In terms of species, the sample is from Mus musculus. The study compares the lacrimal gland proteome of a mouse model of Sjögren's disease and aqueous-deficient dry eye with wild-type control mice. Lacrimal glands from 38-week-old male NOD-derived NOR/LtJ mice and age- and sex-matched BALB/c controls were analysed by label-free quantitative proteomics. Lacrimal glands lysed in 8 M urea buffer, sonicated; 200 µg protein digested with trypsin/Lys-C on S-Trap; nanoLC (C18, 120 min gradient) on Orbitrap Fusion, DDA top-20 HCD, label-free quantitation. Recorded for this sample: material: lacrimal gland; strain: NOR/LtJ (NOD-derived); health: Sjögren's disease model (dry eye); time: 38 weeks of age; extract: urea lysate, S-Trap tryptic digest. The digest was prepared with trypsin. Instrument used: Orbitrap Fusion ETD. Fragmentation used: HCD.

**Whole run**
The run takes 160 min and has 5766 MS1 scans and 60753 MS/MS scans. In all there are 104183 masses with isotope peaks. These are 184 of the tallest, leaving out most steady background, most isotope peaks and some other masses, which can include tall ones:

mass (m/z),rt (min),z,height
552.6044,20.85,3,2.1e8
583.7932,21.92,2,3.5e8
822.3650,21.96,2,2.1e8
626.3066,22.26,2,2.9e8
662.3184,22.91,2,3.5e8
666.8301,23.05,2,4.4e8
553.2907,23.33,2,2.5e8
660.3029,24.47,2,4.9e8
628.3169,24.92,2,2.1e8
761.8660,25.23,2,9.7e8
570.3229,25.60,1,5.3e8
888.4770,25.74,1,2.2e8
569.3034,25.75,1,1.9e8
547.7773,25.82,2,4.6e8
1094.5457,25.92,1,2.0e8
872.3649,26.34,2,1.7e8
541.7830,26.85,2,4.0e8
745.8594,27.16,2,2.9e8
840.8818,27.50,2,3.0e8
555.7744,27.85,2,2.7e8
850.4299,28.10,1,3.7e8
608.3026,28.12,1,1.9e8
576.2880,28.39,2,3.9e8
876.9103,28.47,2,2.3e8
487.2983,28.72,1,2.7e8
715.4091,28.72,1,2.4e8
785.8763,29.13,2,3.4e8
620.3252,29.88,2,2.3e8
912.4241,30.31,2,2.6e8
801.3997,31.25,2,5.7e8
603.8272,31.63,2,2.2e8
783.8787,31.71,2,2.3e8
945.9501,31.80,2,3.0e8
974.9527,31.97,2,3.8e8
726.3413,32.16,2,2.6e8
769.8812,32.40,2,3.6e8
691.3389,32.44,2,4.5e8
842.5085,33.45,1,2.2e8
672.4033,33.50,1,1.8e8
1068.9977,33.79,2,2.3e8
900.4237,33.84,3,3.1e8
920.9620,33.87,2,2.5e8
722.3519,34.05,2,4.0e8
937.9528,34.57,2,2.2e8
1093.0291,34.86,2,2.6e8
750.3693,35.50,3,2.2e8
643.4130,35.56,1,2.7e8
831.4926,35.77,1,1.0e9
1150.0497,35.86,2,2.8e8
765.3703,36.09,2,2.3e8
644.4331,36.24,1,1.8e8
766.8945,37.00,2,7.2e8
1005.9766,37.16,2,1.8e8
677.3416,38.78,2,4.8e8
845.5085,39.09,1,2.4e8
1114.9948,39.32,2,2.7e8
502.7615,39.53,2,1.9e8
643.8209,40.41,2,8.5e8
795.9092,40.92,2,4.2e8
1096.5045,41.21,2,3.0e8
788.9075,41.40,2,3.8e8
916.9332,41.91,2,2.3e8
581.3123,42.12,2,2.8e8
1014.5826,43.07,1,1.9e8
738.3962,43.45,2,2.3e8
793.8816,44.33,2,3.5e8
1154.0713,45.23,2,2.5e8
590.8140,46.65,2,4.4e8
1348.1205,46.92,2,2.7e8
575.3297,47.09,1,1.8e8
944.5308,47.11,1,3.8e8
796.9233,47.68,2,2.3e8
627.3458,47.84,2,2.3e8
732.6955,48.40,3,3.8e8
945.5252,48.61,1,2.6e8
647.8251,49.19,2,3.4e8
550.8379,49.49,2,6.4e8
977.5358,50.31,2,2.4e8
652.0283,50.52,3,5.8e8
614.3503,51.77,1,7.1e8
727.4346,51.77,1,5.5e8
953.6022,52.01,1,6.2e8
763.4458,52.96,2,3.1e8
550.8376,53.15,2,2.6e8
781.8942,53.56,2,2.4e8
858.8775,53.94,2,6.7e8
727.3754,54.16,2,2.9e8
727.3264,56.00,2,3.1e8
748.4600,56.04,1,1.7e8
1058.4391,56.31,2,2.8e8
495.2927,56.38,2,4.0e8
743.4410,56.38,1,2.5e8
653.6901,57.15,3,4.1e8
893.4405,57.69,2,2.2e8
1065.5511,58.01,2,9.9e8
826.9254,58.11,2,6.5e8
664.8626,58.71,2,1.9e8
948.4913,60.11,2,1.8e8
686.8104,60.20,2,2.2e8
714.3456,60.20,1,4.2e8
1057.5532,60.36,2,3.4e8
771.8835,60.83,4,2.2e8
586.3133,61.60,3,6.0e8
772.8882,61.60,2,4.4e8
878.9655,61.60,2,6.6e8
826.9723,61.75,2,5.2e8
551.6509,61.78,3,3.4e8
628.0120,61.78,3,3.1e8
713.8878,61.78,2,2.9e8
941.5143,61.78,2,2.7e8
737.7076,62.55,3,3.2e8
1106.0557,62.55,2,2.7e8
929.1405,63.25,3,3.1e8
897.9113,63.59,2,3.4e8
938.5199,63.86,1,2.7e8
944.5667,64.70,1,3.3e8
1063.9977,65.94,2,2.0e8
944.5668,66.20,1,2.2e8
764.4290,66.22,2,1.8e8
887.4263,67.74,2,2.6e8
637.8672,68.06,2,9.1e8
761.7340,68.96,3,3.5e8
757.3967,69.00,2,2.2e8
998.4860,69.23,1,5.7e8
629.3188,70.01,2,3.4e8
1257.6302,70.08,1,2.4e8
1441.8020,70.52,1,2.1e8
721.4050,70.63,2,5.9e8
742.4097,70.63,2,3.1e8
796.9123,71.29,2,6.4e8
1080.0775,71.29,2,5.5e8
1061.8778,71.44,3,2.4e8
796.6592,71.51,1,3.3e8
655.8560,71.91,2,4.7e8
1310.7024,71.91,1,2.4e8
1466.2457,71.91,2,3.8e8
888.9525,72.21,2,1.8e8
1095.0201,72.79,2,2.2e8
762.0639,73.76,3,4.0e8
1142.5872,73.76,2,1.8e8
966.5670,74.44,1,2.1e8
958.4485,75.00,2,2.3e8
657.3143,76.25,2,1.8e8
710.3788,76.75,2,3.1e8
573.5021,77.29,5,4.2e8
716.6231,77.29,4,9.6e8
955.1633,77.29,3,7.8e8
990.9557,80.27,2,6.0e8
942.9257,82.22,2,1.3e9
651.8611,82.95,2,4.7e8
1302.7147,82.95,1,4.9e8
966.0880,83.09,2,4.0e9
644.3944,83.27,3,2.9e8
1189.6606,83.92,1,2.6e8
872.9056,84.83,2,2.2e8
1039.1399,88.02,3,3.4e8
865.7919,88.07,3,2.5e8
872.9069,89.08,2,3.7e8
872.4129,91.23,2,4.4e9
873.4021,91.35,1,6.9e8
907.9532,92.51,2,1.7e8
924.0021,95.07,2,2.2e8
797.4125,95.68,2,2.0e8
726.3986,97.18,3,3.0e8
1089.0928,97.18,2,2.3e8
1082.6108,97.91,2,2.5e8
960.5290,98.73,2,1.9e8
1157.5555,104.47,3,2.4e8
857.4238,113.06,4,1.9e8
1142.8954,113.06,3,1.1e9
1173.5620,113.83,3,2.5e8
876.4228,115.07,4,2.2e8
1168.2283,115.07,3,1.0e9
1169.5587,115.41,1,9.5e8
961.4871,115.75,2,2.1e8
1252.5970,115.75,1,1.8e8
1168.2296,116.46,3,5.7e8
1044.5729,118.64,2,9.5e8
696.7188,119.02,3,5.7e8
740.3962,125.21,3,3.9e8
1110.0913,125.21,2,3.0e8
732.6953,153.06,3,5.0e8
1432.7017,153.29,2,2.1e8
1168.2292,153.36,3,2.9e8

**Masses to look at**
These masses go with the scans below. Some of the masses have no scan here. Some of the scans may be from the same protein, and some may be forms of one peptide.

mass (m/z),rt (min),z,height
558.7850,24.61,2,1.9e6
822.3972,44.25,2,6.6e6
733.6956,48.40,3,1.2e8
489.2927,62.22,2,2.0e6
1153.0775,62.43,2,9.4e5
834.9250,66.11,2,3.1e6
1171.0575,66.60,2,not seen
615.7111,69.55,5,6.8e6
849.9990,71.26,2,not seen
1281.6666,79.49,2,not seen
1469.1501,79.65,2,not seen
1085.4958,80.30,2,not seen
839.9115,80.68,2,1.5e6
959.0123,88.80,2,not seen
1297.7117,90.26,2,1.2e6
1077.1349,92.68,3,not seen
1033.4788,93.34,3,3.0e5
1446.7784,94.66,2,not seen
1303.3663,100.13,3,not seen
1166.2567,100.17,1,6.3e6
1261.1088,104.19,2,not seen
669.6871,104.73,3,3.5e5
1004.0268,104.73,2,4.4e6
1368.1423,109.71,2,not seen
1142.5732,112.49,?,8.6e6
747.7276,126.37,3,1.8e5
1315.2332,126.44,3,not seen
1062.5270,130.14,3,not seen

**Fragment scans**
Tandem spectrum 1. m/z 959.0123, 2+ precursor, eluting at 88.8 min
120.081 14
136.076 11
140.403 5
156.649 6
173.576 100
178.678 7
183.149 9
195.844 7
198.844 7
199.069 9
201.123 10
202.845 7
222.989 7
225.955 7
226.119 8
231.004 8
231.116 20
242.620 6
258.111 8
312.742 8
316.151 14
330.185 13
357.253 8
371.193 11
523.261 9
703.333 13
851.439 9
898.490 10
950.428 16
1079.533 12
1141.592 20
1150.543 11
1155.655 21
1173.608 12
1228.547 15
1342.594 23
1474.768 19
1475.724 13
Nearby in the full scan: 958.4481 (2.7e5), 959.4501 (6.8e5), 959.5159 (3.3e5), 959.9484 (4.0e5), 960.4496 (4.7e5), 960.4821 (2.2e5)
What each peak is: y3 +PLK 357.253, y9 898.490, y11 +NE 1141.592, y14 +GYI 1474.768, b2 +MV 231.116, b3 +V 330.185, immonium Y 136.076
Suggested sequence: MVVLGYINEAIDAGNPLK
Confidence: 90%
Alternative assignments: none
Source protein: Ras GTPase-activating-like protein IQGAP2 (Iqgap2, Q3UQ44)
Apparently also in the isolation window: SLDLFNC(+45.99)EVTNLNAYR (2+, m/z 959.45): b2 201.123, b3 316.151, y4 523.261, y7 851.439, y10 1228.547, y11 1342.594

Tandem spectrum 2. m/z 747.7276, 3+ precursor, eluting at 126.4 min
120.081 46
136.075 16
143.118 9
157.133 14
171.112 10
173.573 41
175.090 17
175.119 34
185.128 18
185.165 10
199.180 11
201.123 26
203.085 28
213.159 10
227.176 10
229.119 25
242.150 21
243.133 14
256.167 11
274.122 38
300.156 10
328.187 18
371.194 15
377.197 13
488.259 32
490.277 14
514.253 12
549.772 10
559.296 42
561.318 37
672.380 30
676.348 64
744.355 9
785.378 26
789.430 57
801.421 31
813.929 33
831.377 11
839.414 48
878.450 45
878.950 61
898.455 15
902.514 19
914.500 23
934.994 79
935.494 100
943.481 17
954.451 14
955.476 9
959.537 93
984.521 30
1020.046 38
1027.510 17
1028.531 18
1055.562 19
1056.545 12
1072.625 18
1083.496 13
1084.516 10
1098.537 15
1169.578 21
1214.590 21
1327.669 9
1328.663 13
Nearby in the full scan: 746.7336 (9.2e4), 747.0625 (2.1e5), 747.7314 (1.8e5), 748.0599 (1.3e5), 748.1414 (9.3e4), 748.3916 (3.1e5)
What each peak is: y1 +R 175.119, y3 +MA 377.197, y4 +I 490.277, y5 +A 561.318, y6 +D 676.348, y7 +L 789.430, y8 +L 902.514, y9 +G 959.537, y10 +L 1072.625, y13++ +EAA 672.380, b2 +LQ 242.150, b3 +E 371.194, b7 785.378, b8 +L 898.455, b9 +E 1027.510, b10 +A 1098.537, b11 +A 1169.578, y20-H2O++ 1055.562, AAL internal 256.167, GEL internal 300.156
Suggested sequence: LQELDGELEAALGLLDAIMAR
Confidence: 90%
Alternative assignments: none
Source protein: Stalled ribosome sensor GCN1 (Gcn1, E9PVA8)

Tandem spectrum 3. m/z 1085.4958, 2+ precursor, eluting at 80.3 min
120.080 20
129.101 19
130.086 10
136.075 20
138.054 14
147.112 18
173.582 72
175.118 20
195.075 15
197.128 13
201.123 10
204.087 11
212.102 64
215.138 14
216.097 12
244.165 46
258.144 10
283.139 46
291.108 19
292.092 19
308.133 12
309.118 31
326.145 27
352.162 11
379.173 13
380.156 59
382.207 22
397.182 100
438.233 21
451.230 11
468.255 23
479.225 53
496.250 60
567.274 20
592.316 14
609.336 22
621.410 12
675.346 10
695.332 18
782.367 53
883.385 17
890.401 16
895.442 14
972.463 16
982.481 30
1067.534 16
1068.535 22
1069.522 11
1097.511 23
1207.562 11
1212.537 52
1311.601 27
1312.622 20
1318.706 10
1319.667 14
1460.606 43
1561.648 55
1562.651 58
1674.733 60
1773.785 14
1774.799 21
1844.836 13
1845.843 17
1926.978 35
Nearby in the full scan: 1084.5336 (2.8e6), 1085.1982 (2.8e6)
What each peak is: y1 +K 147.112, y3 +YQ 438.233, y4 +E 567.274, y5 +Q 695.332, y6 +S 782.367, y7 +L 895.442, y8 +S 982.481, y9 +D 1097.511, y10 +D 1212.537, y11 +V 1311.601, y12 +C(+45.99) 1460.606, y13 +T 1561.648, y14 +L 1674.733, y15 +V 1773.785, y16 +A 1844.836, b2 +NP 212.102, b3 +N 326.145, b4 +A 397.182, b5 +V 496.250, b6 +L 609.336, y1-H2O 129.101, y1-NH3 130.086, y2-NH3 258.144, b2-NH3 195.075, b3-H2O 308.133, b3-NH3 309.118, b4-H2O 379.173, b4-NH3 380.156, b5-NH3 479.225, a5 468.255, LT-H2O internal 197.128, SL internal 201.123, LT internal 215.138, SQ internal 216.097, PNA internal 283.139, PNAV internal 382.207, immonium Y 136.075, y13 iso1 1562.651, y15 iso1 1774.799, y16 iso1 1845.843
Suggested sequence: NPNAVLTC(+45.99)VDDSLSQEYQK
Confidence: 99%
Alternative assignments: none
Source protein: Ras GTPase-activating-like protein IQGAP2 (Iqgap2, Q3UQ44)

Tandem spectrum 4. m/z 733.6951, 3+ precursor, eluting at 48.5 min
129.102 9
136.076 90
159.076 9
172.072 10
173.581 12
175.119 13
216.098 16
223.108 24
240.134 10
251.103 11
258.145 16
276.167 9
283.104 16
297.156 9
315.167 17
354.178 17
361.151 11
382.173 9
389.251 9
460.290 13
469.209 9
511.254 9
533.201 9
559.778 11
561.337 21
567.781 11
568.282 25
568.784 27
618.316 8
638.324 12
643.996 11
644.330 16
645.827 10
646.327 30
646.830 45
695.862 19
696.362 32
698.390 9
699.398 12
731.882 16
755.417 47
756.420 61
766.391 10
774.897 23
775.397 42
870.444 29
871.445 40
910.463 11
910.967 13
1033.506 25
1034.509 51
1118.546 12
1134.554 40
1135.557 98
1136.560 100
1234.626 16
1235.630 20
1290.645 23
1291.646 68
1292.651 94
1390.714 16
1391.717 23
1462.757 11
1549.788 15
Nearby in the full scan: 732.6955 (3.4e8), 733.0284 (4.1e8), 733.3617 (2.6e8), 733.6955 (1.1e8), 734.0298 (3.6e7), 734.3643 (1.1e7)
What each peak is: no assignments
Suggested sequence: unassigned

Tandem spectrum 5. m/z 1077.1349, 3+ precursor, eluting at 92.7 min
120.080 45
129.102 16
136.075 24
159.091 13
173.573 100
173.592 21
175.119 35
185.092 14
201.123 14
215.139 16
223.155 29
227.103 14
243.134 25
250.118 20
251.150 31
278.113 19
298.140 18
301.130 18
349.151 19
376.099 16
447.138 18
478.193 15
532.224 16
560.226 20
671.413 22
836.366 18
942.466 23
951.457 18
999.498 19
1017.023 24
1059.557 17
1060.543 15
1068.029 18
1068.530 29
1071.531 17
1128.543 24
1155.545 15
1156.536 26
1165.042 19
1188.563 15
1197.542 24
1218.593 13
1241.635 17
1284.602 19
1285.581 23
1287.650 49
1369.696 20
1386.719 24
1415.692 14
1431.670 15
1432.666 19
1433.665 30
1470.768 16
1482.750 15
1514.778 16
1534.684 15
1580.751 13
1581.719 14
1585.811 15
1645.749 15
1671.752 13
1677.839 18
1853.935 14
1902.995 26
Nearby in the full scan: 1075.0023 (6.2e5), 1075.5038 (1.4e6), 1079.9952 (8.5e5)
What each peak is: no assignments
Suggested sequence: no confident match

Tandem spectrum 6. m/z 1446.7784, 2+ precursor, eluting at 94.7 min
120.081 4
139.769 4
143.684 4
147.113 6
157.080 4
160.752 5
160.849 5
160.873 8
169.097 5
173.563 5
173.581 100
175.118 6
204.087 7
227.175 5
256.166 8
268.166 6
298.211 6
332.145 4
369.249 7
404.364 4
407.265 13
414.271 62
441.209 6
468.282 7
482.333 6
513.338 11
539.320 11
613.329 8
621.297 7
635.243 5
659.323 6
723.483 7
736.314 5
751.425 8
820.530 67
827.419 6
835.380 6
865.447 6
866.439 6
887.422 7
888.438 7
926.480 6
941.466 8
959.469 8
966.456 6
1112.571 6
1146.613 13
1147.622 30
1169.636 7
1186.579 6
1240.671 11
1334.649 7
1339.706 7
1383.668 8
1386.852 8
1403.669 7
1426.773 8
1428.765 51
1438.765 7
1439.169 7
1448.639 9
What each peak is: y1 +K 147.113, y4 +PAV 414.271, y5 +V 513.338, y7 +PL 723.483, y8 +P 820.530, y11 +SC(+45.99)L 1169.636, y12 +A 1240.671, y14 +SV 1426.773, b2 +LI 227.175, b3 +A 298.211, b4 +A 369.249, b5 +L 482.333, IAA internal 256.166, VPA internal 268.166, PPLV internal 407.265, PSQQ internal 441.209
Suggested sequence: LIAALSTPSQQVQESVASC(+45.99)LPPLVPAVK
Confidence: 90%
Alternative assignments: none
Source protein: Stalled ribosome sensor GCN1 (Gcn1, E9PVA8)

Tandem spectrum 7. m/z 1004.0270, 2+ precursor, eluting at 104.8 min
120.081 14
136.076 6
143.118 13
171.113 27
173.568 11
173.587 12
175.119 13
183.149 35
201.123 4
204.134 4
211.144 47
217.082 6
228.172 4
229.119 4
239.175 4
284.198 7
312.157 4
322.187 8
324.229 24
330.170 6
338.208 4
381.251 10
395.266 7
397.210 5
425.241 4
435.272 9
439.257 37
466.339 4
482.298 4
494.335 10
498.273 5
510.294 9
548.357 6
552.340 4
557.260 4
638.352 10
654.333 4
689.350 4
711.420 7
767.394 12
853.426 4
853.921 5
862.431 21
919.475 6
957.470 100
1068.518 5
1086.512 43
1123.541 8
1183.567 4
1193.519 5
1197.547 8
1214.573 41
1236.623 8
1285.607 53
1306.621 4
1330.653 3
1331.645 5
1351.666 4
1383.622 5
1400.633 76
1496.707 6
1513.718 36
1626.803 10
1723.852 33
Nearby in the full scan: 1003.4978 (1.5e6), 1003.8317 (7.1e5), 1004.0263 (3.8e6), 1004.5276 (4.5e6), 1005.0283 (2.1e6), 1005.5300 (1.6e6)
What each peak is: y1 +R 175.119, y2 +F 322.187, y3 +L 435.272, y4 +L 548.357, y5 +Y 711.420, y7 +PC(+45.99) 957.470, y8 +E 1086.512, y9 +Q 1214.573, y10 +A 1285.607, y11 +D 1400.633, y12 +L 1513.718, y13 +L 1626.803, y14 +P 1723.852, y14++ 862.431, b2 +AV 171.113, b3 +L 284.198, b4 +P 381.251, b5 +L 494.335, y9-NH3 1197.547, y14-H2O++ 853.426, y14-NH3++ 853.921, a2 143.118, a5 466.339, LP-CO internal 183.149, LD-CO internal 201.123, LP internal 211.144, LD internal 229.119, LPL internal 324.229, PLLD internal 439.257, PLLDA internal 510.294, PLLDAQ internal 638.352, immonium F 120.081, immonium Y 136.076
Suggested sequence: AVLPLLDAQEPC(+45.99)YLLFR
Confidence: 99%
Alternative assignments: none
Source protein: Twinfilin-2 (Twf2, Q9Z0P5)

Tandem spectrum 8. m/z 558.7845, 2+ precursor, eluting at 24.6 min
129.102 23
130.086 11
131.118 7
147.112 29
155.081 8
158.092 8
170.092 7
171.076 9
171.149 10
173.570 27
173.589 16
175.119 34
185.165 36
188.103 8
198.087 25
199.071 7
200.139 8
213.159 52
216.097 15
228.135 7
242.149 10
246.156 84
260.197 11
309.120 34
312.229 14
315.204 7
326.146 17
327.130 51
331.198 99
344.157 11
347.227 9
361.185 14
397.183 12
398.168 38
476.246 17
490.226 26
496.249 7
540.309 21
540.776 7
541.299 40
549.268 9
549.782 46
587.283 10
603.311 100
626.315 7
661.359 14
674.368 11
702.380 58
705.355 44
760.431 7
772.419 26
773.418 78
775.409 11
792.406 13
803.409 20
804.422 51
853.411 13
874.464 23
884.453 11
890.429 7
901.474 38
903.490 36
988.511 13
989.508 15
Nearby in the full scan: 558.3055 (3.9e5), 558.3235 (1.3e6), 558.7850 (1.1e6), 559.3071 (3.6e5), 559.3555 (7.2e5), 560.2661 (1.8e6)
What each peak is: y1 +R 175.119, y2 +A 246.156, y3 +D 361.185, y4 +E 490.226, y5 +I 603.311, y6 +V 702.380, y7 +A 773.418, y8 +Q 901.474, y9 +S 988.511, b2 +QS 216.097, b3 +Q 344.157, y1-NH3 158.092, y8-NH3 884.453, b2-H2O 198.087, b2-NH3 199.071, b3-H2O 326.146, b3-NH3 327.130, b4-H2O 397.183, b4-NH3 398.168, b5-H2O 496.249, b8-H2O 853.411, a2 188.103, parent-H2O++ 549.782, VI-CO internal 185.165, VI internal 213.159, y9 iso1 989.508
Suggested sequence: QSQAVIEDAR
Confidence: 99%
Alternative assignments: none
Source protein: Ras GTPase-activating-like protein IQGAP2 (Iqgap2, Q3UQ44)

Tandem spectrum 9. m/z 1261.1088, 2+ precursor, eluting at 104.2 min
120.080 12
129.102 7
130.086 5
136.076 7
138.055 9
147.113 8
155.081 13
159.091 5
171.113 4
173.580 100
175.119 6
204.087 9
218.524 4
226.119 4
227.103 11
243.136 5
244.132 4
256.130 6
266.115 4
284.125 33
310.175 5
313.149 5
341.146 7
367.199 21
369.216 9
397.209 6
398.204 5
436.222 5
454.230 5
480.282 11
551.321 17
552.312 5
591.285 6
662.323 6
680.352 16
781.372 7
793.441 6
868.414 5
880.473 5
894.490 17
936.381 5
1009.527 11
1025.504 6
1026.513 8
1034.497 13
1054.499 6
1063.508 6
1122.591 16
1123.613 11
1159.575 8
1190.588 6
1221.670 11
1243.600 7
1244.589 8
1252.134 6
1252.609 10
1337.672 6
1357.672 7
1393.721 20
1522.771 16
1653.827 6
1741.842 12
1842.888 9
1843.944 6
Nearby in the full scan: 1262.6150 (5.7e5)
What each peak is: y1 +K 147.113, y2 +Y 310.175, y3 +G 367.199, y4 +L 480.282, y5 +A 551.321, y6 +E 680.352, y7 +L 793.441, y8 +T 894.490, y9 +D 1009.527, y10 +L 1122.591, y11 +V 1221.670, y13 +GD 1393.721, y14 +E 1522.771, y15 +M 1653.827, y19++ 1034.497, b2 +GP 155.081, b3 +E 284.125, b4 +L 397.209, b5 +G 454.230, b8 +PET 781.372, b9 +S 868.414, y1-H2O 129.102, y1-NH3 130.086, y19-H2O++ 1025.504, y20-NH3++ 1054.499, b3-H2O 266.115, b5-H2O 436.222, b7-H2O 662.323, a3 256.130, a4 369.216, parent-NH3++ 1252.609, LG internal 171.113, PE internal 227.103, EL internal 243.136, immonium Y 136.076
Suggested sequence: GPELGPETSMEGDVLDTLEALGYK
Confidence: 99%
Alternative assignments: none
Source protein: Protein FAM98B (Fam98b, Q80VD1)

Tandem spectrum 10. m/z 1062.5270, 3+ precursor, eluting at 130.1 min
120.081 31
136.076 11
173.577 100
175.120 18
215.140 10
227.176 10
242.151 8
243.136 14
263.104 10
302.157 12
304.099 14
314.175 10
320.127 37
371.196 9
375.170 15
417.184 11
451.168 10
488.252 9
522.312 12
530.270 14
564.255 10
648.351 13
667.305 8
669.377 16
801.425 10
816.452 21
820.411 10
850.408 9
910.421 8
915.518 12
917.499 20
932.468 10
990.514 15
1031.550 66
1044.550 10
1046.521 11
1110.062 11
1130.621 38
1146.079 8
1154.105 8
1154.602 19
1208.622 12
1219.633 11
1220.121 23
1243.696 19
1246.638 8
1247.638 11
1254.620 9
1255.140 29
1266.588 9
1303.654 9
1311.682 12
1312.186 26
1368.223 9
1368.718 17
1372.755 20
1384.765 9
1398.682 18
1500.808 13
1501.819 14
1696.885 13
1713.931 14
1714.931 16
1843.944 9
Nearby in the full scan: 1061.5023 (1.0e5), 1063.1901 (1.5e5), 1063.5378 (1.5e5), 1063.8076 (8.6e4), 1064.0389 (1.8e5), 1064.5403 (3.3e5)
What each peak is: y1 +R 175.120, y4 +SFL 522.312, y5 +F 669.377, y6 +F 816.452, y7 +T 917.499, y8 +N 1031.550, y9 +V 1130.621, y10 +L 1243.696, y11 +E 1372.755, y12 +Q 1500.808, y15 +GGV 1713.931, y17++ +HE 990.514, y20++ +AQQ 1154.105, y21++ +M 1219.633, y22++ +A 1255.140, y23++ +L 1311.682, y24++ +L 1368.223, b2 +FD 263.104, b3 +G 320.127, b4 +M 451.168, b5 +L 564.255, y15-NH3 1696.885, y19-NH3++ 1110.062, y22-NH3++ 1246.638, EL-CO internal 215.140, EL internal 243.136, GML internal 302.157, DGM internal 304.099, QEL internal 371.196, DGML internal 417.184, immonium F 120.081, y20++ iso1 1154.602, y23++ iso1 1312.186, y24++ iso1 1368.718, y12 iso1 1501.819, y15 iso1 1714.931
Suggested sequence: FDGMLLAMAQQHEGGVQELVNTFFSFLR
Confidence: 99%
Alternative assignments: none
Source protein: Nuclear migration protein nudC (Nudc, O35685)

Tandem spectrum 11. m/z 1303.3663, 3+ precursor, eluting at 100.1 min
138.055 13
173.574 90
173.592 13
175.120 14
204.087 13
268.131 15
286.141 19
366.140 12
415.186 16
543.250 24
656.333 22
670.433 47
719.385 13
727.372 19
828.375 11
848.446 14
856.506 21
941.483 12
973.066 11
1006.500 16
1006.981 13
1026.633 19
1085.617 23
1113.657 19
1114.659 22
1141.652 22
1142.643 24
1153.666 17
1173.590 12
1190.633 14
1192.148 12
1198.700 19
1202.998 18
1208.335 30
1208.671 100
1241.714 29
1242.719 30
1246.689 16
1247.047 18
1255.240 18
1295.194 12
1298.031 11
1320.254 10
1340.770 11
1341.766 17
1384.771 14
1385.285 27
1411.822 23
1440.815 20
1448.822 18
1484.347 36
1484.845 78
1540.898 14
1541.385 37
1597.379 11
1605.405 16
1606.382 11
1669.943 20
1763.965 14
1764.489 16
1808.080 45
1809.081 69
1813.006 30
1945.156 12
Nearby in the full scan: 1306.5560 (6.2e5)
What each peak is: y1 +R 175.120, y6 670.433, y7 +W 856.506, y9 +GL 1026.633, y10 +S 1113.657, y11 +Q 1241.714, y12 +V 1340.770, y13 +A 1411.822, y17 1808.080, y18++ +H 973.066, y21++ +ISH 1141.652, y24++ +MLI 1320.254, y25++ +E 1384.771, y26++ +Q 1448.822, y27++ +A 1484.347, y28++ +L 1540.898, y33+++ 1208.335, b3 +GDI 286.141, b8 828.375, b3-H2O 268.131, b22-H2O++ 1190.633, y10 iso1 1114.659, y33+++ iso1 1208.671, y11 iso1 1242.719, y12 iso1 1341.766, y27++ iso1 1484.845, y17 iso1 1809.081
Suggested sequence: GDIPSTEQLAQEMLIISHHPSLVAVQSGLWPALLTR
Confidence: 90%
Alternative assignments: none
Source protein: Stalled ribosome sensor GCN1 (Gcn1, E9PVA8)

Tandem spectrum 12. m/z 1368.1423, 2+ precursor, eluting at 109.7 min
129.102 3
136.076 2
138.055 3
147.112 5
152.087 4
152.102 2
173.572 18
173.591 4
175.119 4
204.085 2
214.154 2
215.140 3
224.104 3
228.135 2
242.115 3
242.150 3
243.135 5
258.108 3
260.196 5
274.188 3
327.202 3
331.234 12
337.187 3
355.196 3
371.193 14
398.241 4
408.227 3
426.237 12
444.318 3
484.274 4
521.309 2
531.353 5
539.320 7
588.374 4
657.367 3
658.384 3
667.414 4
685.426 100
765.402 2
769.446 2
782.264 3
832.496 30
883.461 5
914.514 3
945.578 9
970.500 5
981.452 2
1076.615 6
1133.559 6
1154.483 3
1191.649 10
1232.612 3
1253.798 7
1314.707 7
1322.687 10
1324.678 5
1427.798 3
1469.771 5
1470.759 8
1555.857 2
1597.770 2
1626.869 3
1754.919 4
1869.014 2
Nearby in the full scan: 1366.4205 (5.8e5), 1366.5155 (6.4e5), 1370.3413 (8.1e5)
What each peak is: no assignments
Suggested sequence: none found

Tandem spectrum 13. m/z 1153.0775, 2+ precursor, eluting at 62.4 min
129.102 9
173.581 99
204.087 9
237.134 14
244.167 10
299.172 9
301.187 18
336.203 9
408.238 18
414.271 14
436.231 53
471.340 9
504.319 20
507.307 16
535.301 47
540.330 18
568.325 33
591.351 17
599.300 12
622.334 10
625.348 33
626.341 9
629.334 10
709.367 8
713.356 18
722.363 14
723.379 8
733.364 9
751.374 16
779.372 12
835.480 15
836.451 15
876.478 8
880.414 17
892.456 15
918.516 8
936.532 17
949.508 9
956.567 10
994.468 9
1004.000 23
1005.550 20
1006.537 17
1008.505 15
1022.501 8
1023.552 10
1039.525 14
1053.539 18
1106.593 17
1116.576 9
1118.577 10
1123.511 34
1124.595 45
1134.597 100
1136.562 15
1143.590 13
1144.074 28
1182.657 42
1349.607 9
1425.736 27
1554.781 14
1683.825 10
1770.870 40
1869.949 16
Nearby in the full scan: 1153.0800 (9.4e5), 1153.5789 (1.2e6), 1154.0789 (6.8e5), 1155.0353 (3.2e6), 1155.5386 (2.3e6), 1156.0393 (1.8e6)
What each peak is: y2 +PK 244.167, y3 +G 301.187, y4 +L 414.271, y9 956.567, y11 +PE 1182.657, y14 +GGE 1425.736, y15 +E 1554.781, y16 +E 1683.825, y17 +S 1770.870, y18 +V 1869.949, y19++ +H 1004.000, y20++ +V 1053.539, b3 +AQV 299.172, b4 +H 436.231, b5 +V 535.301, b6 +S 622.334, b7 +E 751.374, b8 +E 880.414, b10 +GG 994.468, b11 +E 1123.511, b13 +PE 1349.607, y1-H2O 129.102, b7-H2O 733.364, b20-H2O++ 1022.501, a4 408.238, a5 507.307, a7 723.379, parent-H2O++ 1144.074, VHV internal 336.203
Suggested sequence: AQVHVSEEGGEPEAMLQVLGPK
Confidence: 99%
Alternative assignments: none
Source protein: Gelsolin (Gsn, P13020)

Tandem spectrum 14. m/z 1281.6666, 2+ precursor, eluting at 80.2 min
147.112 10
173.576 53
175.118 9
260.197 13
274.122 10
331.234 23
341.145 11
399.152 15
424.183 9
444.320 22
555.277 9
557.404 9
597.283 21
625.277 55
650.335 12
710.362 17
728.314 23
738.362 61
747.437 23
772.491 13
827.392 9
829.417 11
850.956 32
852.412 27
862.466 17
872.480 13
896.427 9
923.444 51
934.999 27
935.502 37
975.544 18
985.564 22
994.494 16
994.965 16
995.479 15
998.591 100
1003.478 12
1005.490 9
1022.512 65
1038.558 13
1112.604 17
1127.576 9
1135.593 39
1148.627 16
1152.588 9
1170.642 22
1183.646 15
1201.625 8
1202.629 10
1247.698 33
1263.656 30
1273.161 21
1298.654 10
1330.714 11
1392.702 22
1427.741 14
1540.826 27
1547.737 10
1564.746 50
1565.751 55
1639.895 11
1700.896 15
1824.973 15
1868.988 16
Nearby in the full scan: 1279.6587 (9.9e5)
What each peak is: y1 +K 147.112, y2 +L 260.197, y3 +A 331.234, y4 +L 444.320, y5 +L 557.404, y7 +NT 772.491, y9 +PE 998.591, y11 +GD 1170.642, y13 +QE 1427.741, y14 +L 1540.826, y15 +V 1639.895, y17 +NA 1824.973, b3 +MAA 274.122, b6 +VDH 625.277, b7 +I 738.362, b8 +N 852.412, b9 +A 923.444, b10 +V 1022.512, b11 +L 1135.593, b12 +Q 1263.656, b13 +E 1392.702, b15 +GD 1564.746, b19++ 1003.478, b10-NH3 1005.490, b19-NH3++ 994.965, a6 597.283, a7 710.362, parent-NH3++ 1273.161, PEN internal 341.145, EGDP internal 399.152, PENTL internal 555.277, b15 iso1 1565.751
Suggested sequence: MAAVDHINAVLQEGDPENTLLALK
Confidence: 99%
Alternative assignments: none
Source protein: Ras GTPase-activating-like protein IQGAP2 (Iqgap2, Q3UQ44)

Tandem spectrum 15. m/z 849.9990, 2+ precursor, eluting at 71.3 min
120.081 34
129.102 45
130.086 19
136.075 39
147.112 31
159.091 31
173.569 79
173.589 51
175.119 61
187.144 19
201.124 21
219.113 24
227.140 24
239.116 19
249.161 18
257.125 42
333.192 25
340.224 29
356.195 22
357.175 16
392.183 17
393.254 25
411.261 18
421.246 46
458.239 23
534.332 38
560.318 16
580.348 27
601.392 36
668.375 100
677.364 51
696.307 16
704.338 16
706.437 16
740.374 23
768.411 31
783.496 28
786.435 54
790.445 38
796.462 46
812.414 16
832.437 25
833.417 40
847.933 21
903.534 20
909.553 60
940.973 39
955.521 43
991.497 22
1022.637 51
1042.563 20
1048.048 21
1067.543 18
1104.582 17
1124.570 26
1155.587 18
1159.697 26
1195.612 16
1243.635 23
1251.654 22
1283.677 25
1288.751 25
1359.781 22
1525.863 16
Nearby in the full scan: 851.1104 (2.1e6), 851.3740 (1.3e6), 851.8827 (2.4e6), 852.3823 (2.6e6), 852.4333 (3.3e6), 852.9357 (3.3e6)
What each peak is: y1 +R 175.119, y4 +PAD 458.239, y6 +PL 668.375, y7 +K 796.462, y8 +L 909.553, y9 +L 1022.637, y10 +H 1159.697, y10++ 580.348, y11 +E 1288.751, y12 +A 1359.781, b2 +(+42.01)-AL 227.140, b3 +L 340.224, b4 +A 411.261, b6 +EH 677.364, b7 +L 790.445, b8 +L 903.534, b4-H2O 393.254
Suggested sequence: (+42.01)-ALLAEHLLKPLPADR
Confidence: 99%
Alternative assignments: none
Source protein: Glycolipid transfer protein (Gltp, Q9JL62)

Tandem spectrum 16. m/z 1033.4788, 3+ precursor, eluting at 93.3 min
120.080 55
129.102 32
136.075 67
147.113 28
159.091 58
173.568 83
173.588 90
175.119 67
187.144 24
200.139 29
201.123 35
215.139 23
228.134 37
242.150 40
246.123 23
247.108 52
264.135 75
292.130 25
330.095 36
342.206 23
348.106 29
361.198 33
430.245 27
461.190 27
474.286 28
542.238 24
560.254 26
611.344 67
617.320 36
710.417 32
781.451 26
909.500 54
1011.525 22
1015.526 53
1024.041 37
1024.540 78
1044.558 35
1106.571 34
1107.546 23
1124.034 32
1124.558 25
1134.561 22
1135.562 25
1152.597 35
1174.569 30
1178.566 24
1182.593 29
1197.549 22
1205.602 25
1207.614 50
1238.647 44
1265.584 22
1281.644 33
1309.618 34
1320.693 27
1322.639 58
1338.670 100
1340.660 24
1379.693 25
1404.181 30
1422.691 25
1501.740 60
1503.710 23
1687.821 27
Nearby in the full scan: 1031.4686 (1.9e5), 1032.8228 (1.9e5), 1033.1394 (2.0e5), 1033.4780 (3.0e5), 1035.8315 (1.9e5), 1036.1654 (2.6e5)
What each peak is: y1 +R 175.119, y2 +W 361.198, y3 +L 474.286, y4 +H 611.344, y5 +V 710.417, y6 +A 781.451, y7 +Q 909.500, y8 +D 1024.540, y9 +Q 1152.597, y10 +E 1281.644, y11 +G 1338.670, y12 +Y 1501.740, y13 +W 1687.821, y18++ 1124.034, b2 +QY 292.130, y9-NH3 1135.562, a2 264.135, PC(+45.99)T-H2O internal 330.095, PC(+45.99)T internal 348.106, PC(+45.99)TL internal 461.190, immonium Y 136.075, immonium W 159.091
Suggested sequence: QYPC(+45.99)TLVGTWNTWYGEQDQAVHLWR picked at isotope +1
Confidence: 99%
Alternative assignments: none
Source protein: Protein NipSnap homolog 2 (Nipsnap2, O55126)

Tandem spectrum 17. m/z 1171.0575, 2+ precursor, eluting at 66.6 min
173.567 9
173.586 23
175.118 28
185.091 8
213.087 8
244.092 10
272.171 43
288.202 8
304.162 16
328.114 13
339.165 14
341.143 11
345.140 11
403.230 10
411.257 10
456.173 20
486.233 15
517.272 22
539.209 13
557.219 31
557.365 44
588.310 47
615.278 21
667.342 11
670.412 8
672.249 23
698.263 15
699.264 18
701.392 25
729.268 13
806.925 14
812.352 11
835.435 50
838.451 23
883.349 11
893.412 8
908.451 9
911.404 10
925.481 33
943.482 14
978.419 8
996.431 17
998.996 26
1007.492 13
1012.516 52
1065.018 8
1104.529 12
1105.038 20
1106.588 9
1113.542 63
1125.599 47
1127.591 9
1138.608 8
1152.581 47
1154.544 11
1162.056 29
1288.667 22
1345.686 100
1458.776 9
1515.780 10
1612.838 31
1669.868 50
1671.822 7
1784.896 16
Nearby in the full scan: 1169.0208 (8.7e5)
What each peak is: y1 +R 175.118, y2 +E 304.162, y3 +V 403.230, y4 +N 517.272, y5 +A 588.310, y6 +I 701.392, y7 +H 838.451, y8 +S 925.481, y9 +S 1012.516, y10 +L 1125.599, y11 +Y 1288.667, y12 +G 1345.686, y13 +L 1458.776, y14 +G 1515.780, y15 +P 1612.838, y15++ 806.925, y16 +G 1669.868, y16++ 835.435, y17 +D 1784.896, y18++ +T 943.482, y19++ +Q 1007.492, y20++ +D 1065.018, y21++ +P 1113.542, b2 +DP 213.087, b3 +D 328.114, b4 +Q 456.173, b5 +T 557.219, b6 +D 672.249, b7 +G 729.268, b9 +PG 883.349, b10 +L 996.431, y8-NH3 908.451, y19-NH3++ 998.996, y21-H2O++ 1104.529, y21-NH3++ 1105.038, b5-H2O 539.209, b10-H2O 978.419, b16-NH3++ 812.352, a2 185.091, parent-H2O++ 1162.056, DQ internal 244.092, PDQ internal 341.143, DQT internal 345.140
Suggested sequence: DPDQTDGPGLGYLSSHIANVER
Confidence: 99%
Alternative assignments: none
Source protein: Gelsolin (Gsn, P13020)

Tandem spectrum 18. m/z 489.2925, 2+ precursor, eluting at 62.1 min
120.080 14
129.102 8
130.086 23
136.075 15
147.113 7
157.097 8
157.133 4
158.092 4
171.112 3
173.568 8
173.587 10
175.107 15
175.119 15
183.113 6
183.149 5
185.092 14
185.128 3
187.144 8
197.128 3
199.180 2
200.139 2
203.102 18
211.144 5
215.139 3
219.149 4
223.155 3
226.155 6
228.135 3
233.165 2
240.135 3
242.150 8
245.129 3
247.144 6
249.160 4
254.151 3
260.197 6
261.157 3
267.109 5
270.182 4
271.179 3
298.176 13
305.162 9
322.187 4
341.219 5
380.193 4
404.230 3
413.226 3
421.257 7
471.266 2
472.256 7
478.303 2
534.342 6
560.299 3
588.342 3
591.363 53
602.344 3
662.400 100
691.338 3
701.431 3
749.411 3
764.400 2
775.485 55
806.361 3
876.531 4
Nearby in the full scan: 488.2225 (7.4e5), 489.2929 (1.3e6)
What each peak is: no assignments
Suggested sequence: unknown

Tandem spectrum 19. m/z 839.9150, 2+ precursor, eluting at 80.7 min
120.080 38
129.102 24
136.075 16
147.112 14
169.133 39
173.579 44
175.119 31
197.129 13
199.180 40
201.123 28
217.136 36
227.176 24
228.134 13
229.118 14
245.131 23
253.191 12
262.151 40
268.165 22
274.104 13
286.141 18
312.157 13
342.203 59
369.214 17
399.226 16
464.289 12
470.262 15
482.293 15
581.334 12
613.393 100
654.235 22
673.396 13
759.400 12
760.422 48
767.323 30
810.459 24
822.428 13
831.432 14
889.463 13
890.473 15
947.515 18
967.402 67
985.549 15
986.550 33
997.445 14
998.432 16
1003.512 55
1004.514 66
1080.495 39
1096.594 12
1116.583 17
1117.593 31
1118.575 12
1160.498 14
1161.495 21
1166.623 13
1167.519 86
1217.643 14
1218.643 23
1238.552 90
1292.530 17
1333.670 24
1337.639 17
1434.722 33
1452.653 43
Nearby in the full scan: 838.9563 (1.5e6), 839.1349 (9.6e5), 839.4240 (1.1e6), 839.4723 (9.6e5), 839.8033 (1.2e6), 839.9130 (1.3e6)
What each peak is: y1 +R 175.119, y2 +S 262.151, y5 +NEC(+45.99) 654.235, y6 +L 767.323, y8 +EA 967.402, y9 +L 1080.495, y10 +S 1167.519, y11 +A 1238.552, y12 +V 1337.639, y13 +D 1452.653, b2 +IL 227.176, b3 +D 342.203, b6-H2O 581.334, a2 199.180, DVA internal 286.141, LDVA internal 399.226
Suggested sequence: ILDVASLEALNEC(+45.99)SR
Confidence: 99%
Alternative assignments: none
Source protein: Stalled ribosome sensor GCN1 (Gcn1, E9PVA8)

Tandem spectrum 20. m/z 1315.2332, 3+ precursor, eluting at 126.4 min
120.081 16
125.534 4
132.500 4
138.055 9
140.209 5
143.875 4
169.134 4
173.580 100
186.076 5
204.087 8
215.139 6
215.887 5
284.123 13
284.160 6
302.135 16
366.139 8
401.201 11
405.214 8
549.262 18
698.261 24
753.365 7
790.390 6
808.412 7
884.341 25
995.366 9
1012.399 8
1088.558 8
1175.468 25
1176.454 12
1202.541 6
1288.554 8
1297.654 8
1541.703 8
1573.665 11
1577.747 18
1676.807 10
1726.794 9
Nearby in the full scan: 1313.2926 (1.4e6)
What each peak is: y4 405.214, y6 +GS 549.262, y7 +C(+45.99) 698.261, y8 +W 884.341, y9 +Q 1012.399, y10 +Y 1175.468, y11 +I 1288.554, y14 +GNN 1573.665, b3 +ATE 302.135, b4 +V 401.201, y9-NH3 995.366, b3-H2O 284.123, PVS internal 284.160, immonium F 120.081
Suggested sequence: ATEVPVSWDSFNNGDC(+45.99)FILDLGNNIYQWC(+45.99)GSGSNK picked at isotope +1
Confidence: 60%
Alternative assignments: ATEVPVSWDSFNN(+0.98)GDC(+45.99)FILDLGNNIYQWC(+45.99)GSGSNK (20%); other (20%)
Source protein: Gelsolin (Gsn, P13020)

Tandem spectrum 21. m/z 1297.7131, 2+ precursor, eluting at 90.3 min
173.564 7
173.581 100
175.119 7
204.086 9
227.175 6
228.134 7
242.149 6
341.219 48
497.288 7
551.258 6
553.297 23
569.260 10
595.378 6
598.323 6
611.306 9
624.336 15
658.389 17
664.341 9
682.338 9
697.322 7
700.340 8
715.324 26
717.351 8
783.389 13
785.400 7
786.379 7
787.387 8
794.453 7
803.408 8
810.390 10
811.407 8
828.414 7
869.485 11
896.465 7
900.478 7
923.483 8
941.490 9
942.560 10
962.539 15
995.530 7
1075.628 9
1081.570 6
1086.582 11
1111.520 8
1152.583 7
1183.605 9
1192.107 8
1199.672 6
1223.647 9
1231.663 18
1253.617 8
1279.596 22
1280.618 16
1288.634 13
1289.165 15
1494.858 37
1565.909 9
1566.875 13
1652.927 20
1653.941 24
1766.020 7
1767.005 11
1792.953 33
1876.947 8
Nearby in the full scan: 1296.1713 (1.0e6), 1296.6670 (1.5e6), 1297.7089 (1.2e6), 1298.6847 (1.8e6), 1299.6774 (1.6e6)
What each peak is: y3 +PPK 341.219, y5 +PD 553.297, y6 +A 624.336, y7 +Y 787.387, y8 +L 900.478, y10 +SV 1086.582, y11 +L 1199.672, y14 +PVV 1494.858, y15 +A 1565.909, y16 +S 1652.927, y17 +L 1766.020, b2 +LL 227.175, b7 700.340, b8 +Q 828.414, b9 +L 941.490, y24-H2O++ 1231.663, b6-H2O 611.306, b7-H2O 682.338, b8-H2O 810.390, b9-H2O 923.483, b11-H2O 1081.570, PVVLSV internal 595.378, y16 iso1 1653.941
Suggested sequence: LLTEDGAQLSAPVVLSVLYAPDPPK picked at isotope +1
Confidence: 99%
Alternative assignments: none
Source protein: Sialoadhesin (Siglec1, Q62230)

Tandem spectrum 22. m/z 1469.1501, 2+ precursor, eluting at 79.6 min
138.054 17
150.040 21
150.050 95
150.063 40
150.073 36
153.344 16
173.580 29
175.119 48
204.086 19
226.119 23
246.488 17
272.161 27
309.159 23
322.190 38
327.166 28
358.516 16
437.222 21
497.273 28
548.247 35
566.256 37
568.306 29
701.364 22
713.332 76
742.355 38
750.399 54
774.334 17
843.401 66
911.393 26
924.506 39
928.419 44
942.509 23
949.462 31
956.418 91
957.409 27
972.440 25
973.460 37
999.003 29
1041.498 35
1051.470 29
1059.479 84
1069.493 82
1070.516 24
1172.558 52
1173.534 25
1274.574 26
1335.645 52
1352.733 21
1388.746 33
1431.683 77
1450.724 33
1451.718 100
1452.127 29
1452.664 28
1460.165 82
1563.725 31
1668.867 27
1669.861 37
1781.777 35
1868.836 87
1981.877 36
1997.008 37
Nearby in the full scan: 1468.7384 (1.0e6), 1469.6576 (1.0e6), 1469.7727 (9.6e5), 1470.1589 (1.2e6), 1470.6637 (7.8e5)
What each peak is: y1 +R 175.119, y2 +F 322.190, y5 +YQE 742.355, y6 +T 843.401, y7 +E 972.440, y8 +S 1059.479, y9 +L 1172.558, y10 +Y 1335.645, y12 +NN 1563.725, y14 +SM 1781.777, y15 +S 1868.836, y16 +L 1981.877, y21++ 1274.574, b8 956.418, b9 +L 1069.493, b9-H2O 1051.470, a8 928.419, a9 1041.498, parent-H2O++ 1460.165
Suggested sequence: LFEGENEHLSSMNNYLSETYQEFR
Confidence: 99%
Alternative assignments: none
Source protein: Ras GTPase-activating-like protein IQGAP2 (Iqgap2, Q3UQ44)

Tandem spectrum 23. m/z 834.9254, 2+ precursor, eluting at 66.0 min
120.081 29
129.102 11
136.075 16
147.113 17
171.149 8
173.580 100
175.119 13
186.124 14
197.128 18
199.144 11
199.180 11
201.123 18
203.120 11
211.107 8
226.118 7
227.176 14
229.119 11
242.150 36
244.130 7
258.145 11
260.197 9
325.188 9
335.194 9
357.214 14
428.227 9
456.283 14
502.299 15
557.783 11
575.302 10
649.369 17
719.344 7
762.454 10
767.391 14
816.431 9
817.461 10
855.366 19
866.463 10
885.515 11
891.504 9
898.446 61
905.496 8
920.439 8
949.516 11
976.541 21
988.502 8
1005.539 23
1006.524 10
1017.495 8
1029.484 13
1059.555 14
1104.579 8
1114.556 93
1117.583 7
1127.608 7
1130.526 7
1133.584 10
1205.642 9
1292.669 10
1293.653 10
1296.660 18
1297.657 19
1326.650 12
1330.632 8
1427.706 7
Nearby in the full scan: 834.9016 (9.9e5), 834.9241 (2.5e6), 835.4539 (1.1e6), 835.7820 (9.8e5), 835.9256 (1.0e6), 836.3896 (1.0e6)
What each peak is: y1 +K 147.113, y4 +NLQ 502.299, y5 +F 649.369, y6 +L 762.454, y7 +E 891.504, y8 +N 1005.539, y9 +Q 1133.584, y10 +Y 1296.660, y11 +M 1427.706, b3 +AAV 242.150, y1-H2O 129.102, y2-NH3 258.145, y8-NH3 988.502, immonium F 120.081, immonium Y 136.075, y10 iso1 1297.657
Suggested sequence: AAVMYQNELFNLQK
Confidence: 99%
Alternative assignments: none
Source protein: Ras GTPase-activating-like protein IQGAP2 (Iqgap2, Q3UQ44)

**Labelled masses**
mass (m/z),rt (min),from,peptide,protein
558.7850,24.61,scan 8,QSQAVIEDAR,Iqgap2
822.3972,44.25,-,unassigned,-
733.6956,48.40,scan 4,unassigned,-
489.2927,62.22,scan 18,unassigned,-
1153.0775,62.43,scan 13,AQVHVSEEGGEPEAMLQVLGPK,Gsn
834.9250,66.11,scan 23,AAVMYQNELFNLQK,Iqgap2
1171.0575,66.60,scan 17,DPDQTDGPGLGYLSSHIANVER,Gsn
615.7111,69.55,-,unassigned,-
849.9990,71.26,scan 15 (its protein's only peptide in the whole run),(+42.01)-ALLAEHLLKPLPADR,Gltp (rests on one peptide)
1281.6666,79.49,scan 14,MAAVDHINAVLQEGDPENTLLALK,Iqgap2
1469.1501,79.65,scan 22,LFEGENEHLSSMNNYLSETYQEFR,Iqgap2
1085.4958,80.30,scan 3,NPNAVLTC(+45.99)VDDSLSQEYQK,Iqgap2
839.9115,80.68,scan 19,ILDVASLEALNEC(+45.99)SR,Gcn1
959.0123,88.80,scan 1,MVVLGYINEAIDAGNPLK,Iqgap2
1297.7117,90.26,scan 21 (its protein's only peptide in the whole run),LLTEDGAQLSAPVVLSVLYAPDPPK picked at isotope +1,Siglec1 (rests on one peptide)
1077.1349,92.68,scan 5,unassigned,-
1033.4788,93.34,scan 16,QYPC(+45.99)TLVGTWNTWYGEQDQAVHLWR picked at isotope +1,Nipsnap2
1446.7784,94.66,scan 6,LIAALSTPSQQVQESVASC(+45.99)LPPLVPAVK,Gcn1
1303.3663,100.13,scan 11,GDIPSTEQLAQEMLIISHHPSLVAVQSGLWPALLTR,Gcn1
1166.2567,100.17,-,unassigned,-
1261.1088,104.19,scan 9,GPELGPETSMEGDVLDTLEALGYK,Fam98b
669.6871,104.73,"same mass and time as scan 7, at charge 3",AVLPLLDAQEPC(+45.99)YLLFR,Twf2
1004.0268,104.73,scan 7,AVLPLLDAQEPC(+45.99)YLLFR,Twf2
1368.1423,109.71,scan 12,unassigned,-
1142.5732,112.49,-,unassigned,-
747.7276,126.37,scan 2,LQELDGELEAALGLLDAIMAR,Gcn1
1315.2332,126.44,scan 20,ATEVPVSWDSFNNGDC(+45.99)FILDLGNNIYQWC(+45.99)GSGSNK picked at isotope +1 (uncertain),Gsn
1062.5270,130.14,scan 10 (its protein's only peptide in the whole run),FDGMLLAMAQQHEGGVQELVNTFFSFLR,Nudc (rests on one peptide)

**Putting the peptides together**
- Scans 1, 3, 8, 14, 22 and 23: 6 peptides of Ras GTPase-activating-like protein IQGAP2 (Iqgap2, Q3UQ44). These scans cover residues 239-257, 304-327, 340-353, 454-471, 1153-1176 and 1355-1364 of its 1575 residues.
- Scans 2, 6, 11 and 19: 4 peptides of Stalled ribosome sensor GCN1 (Gcn1, E9PVA8). These scans cover residues 658-693, 848-868, 1344-1371 and 2635-2649 of its 2671 residues.
- Scans 13, 17 and 20: 3 peptides of Gelsolin (Gsn, P13020). These scans cover residues 198-232, 254-275 and 396-417 of its 780 residues.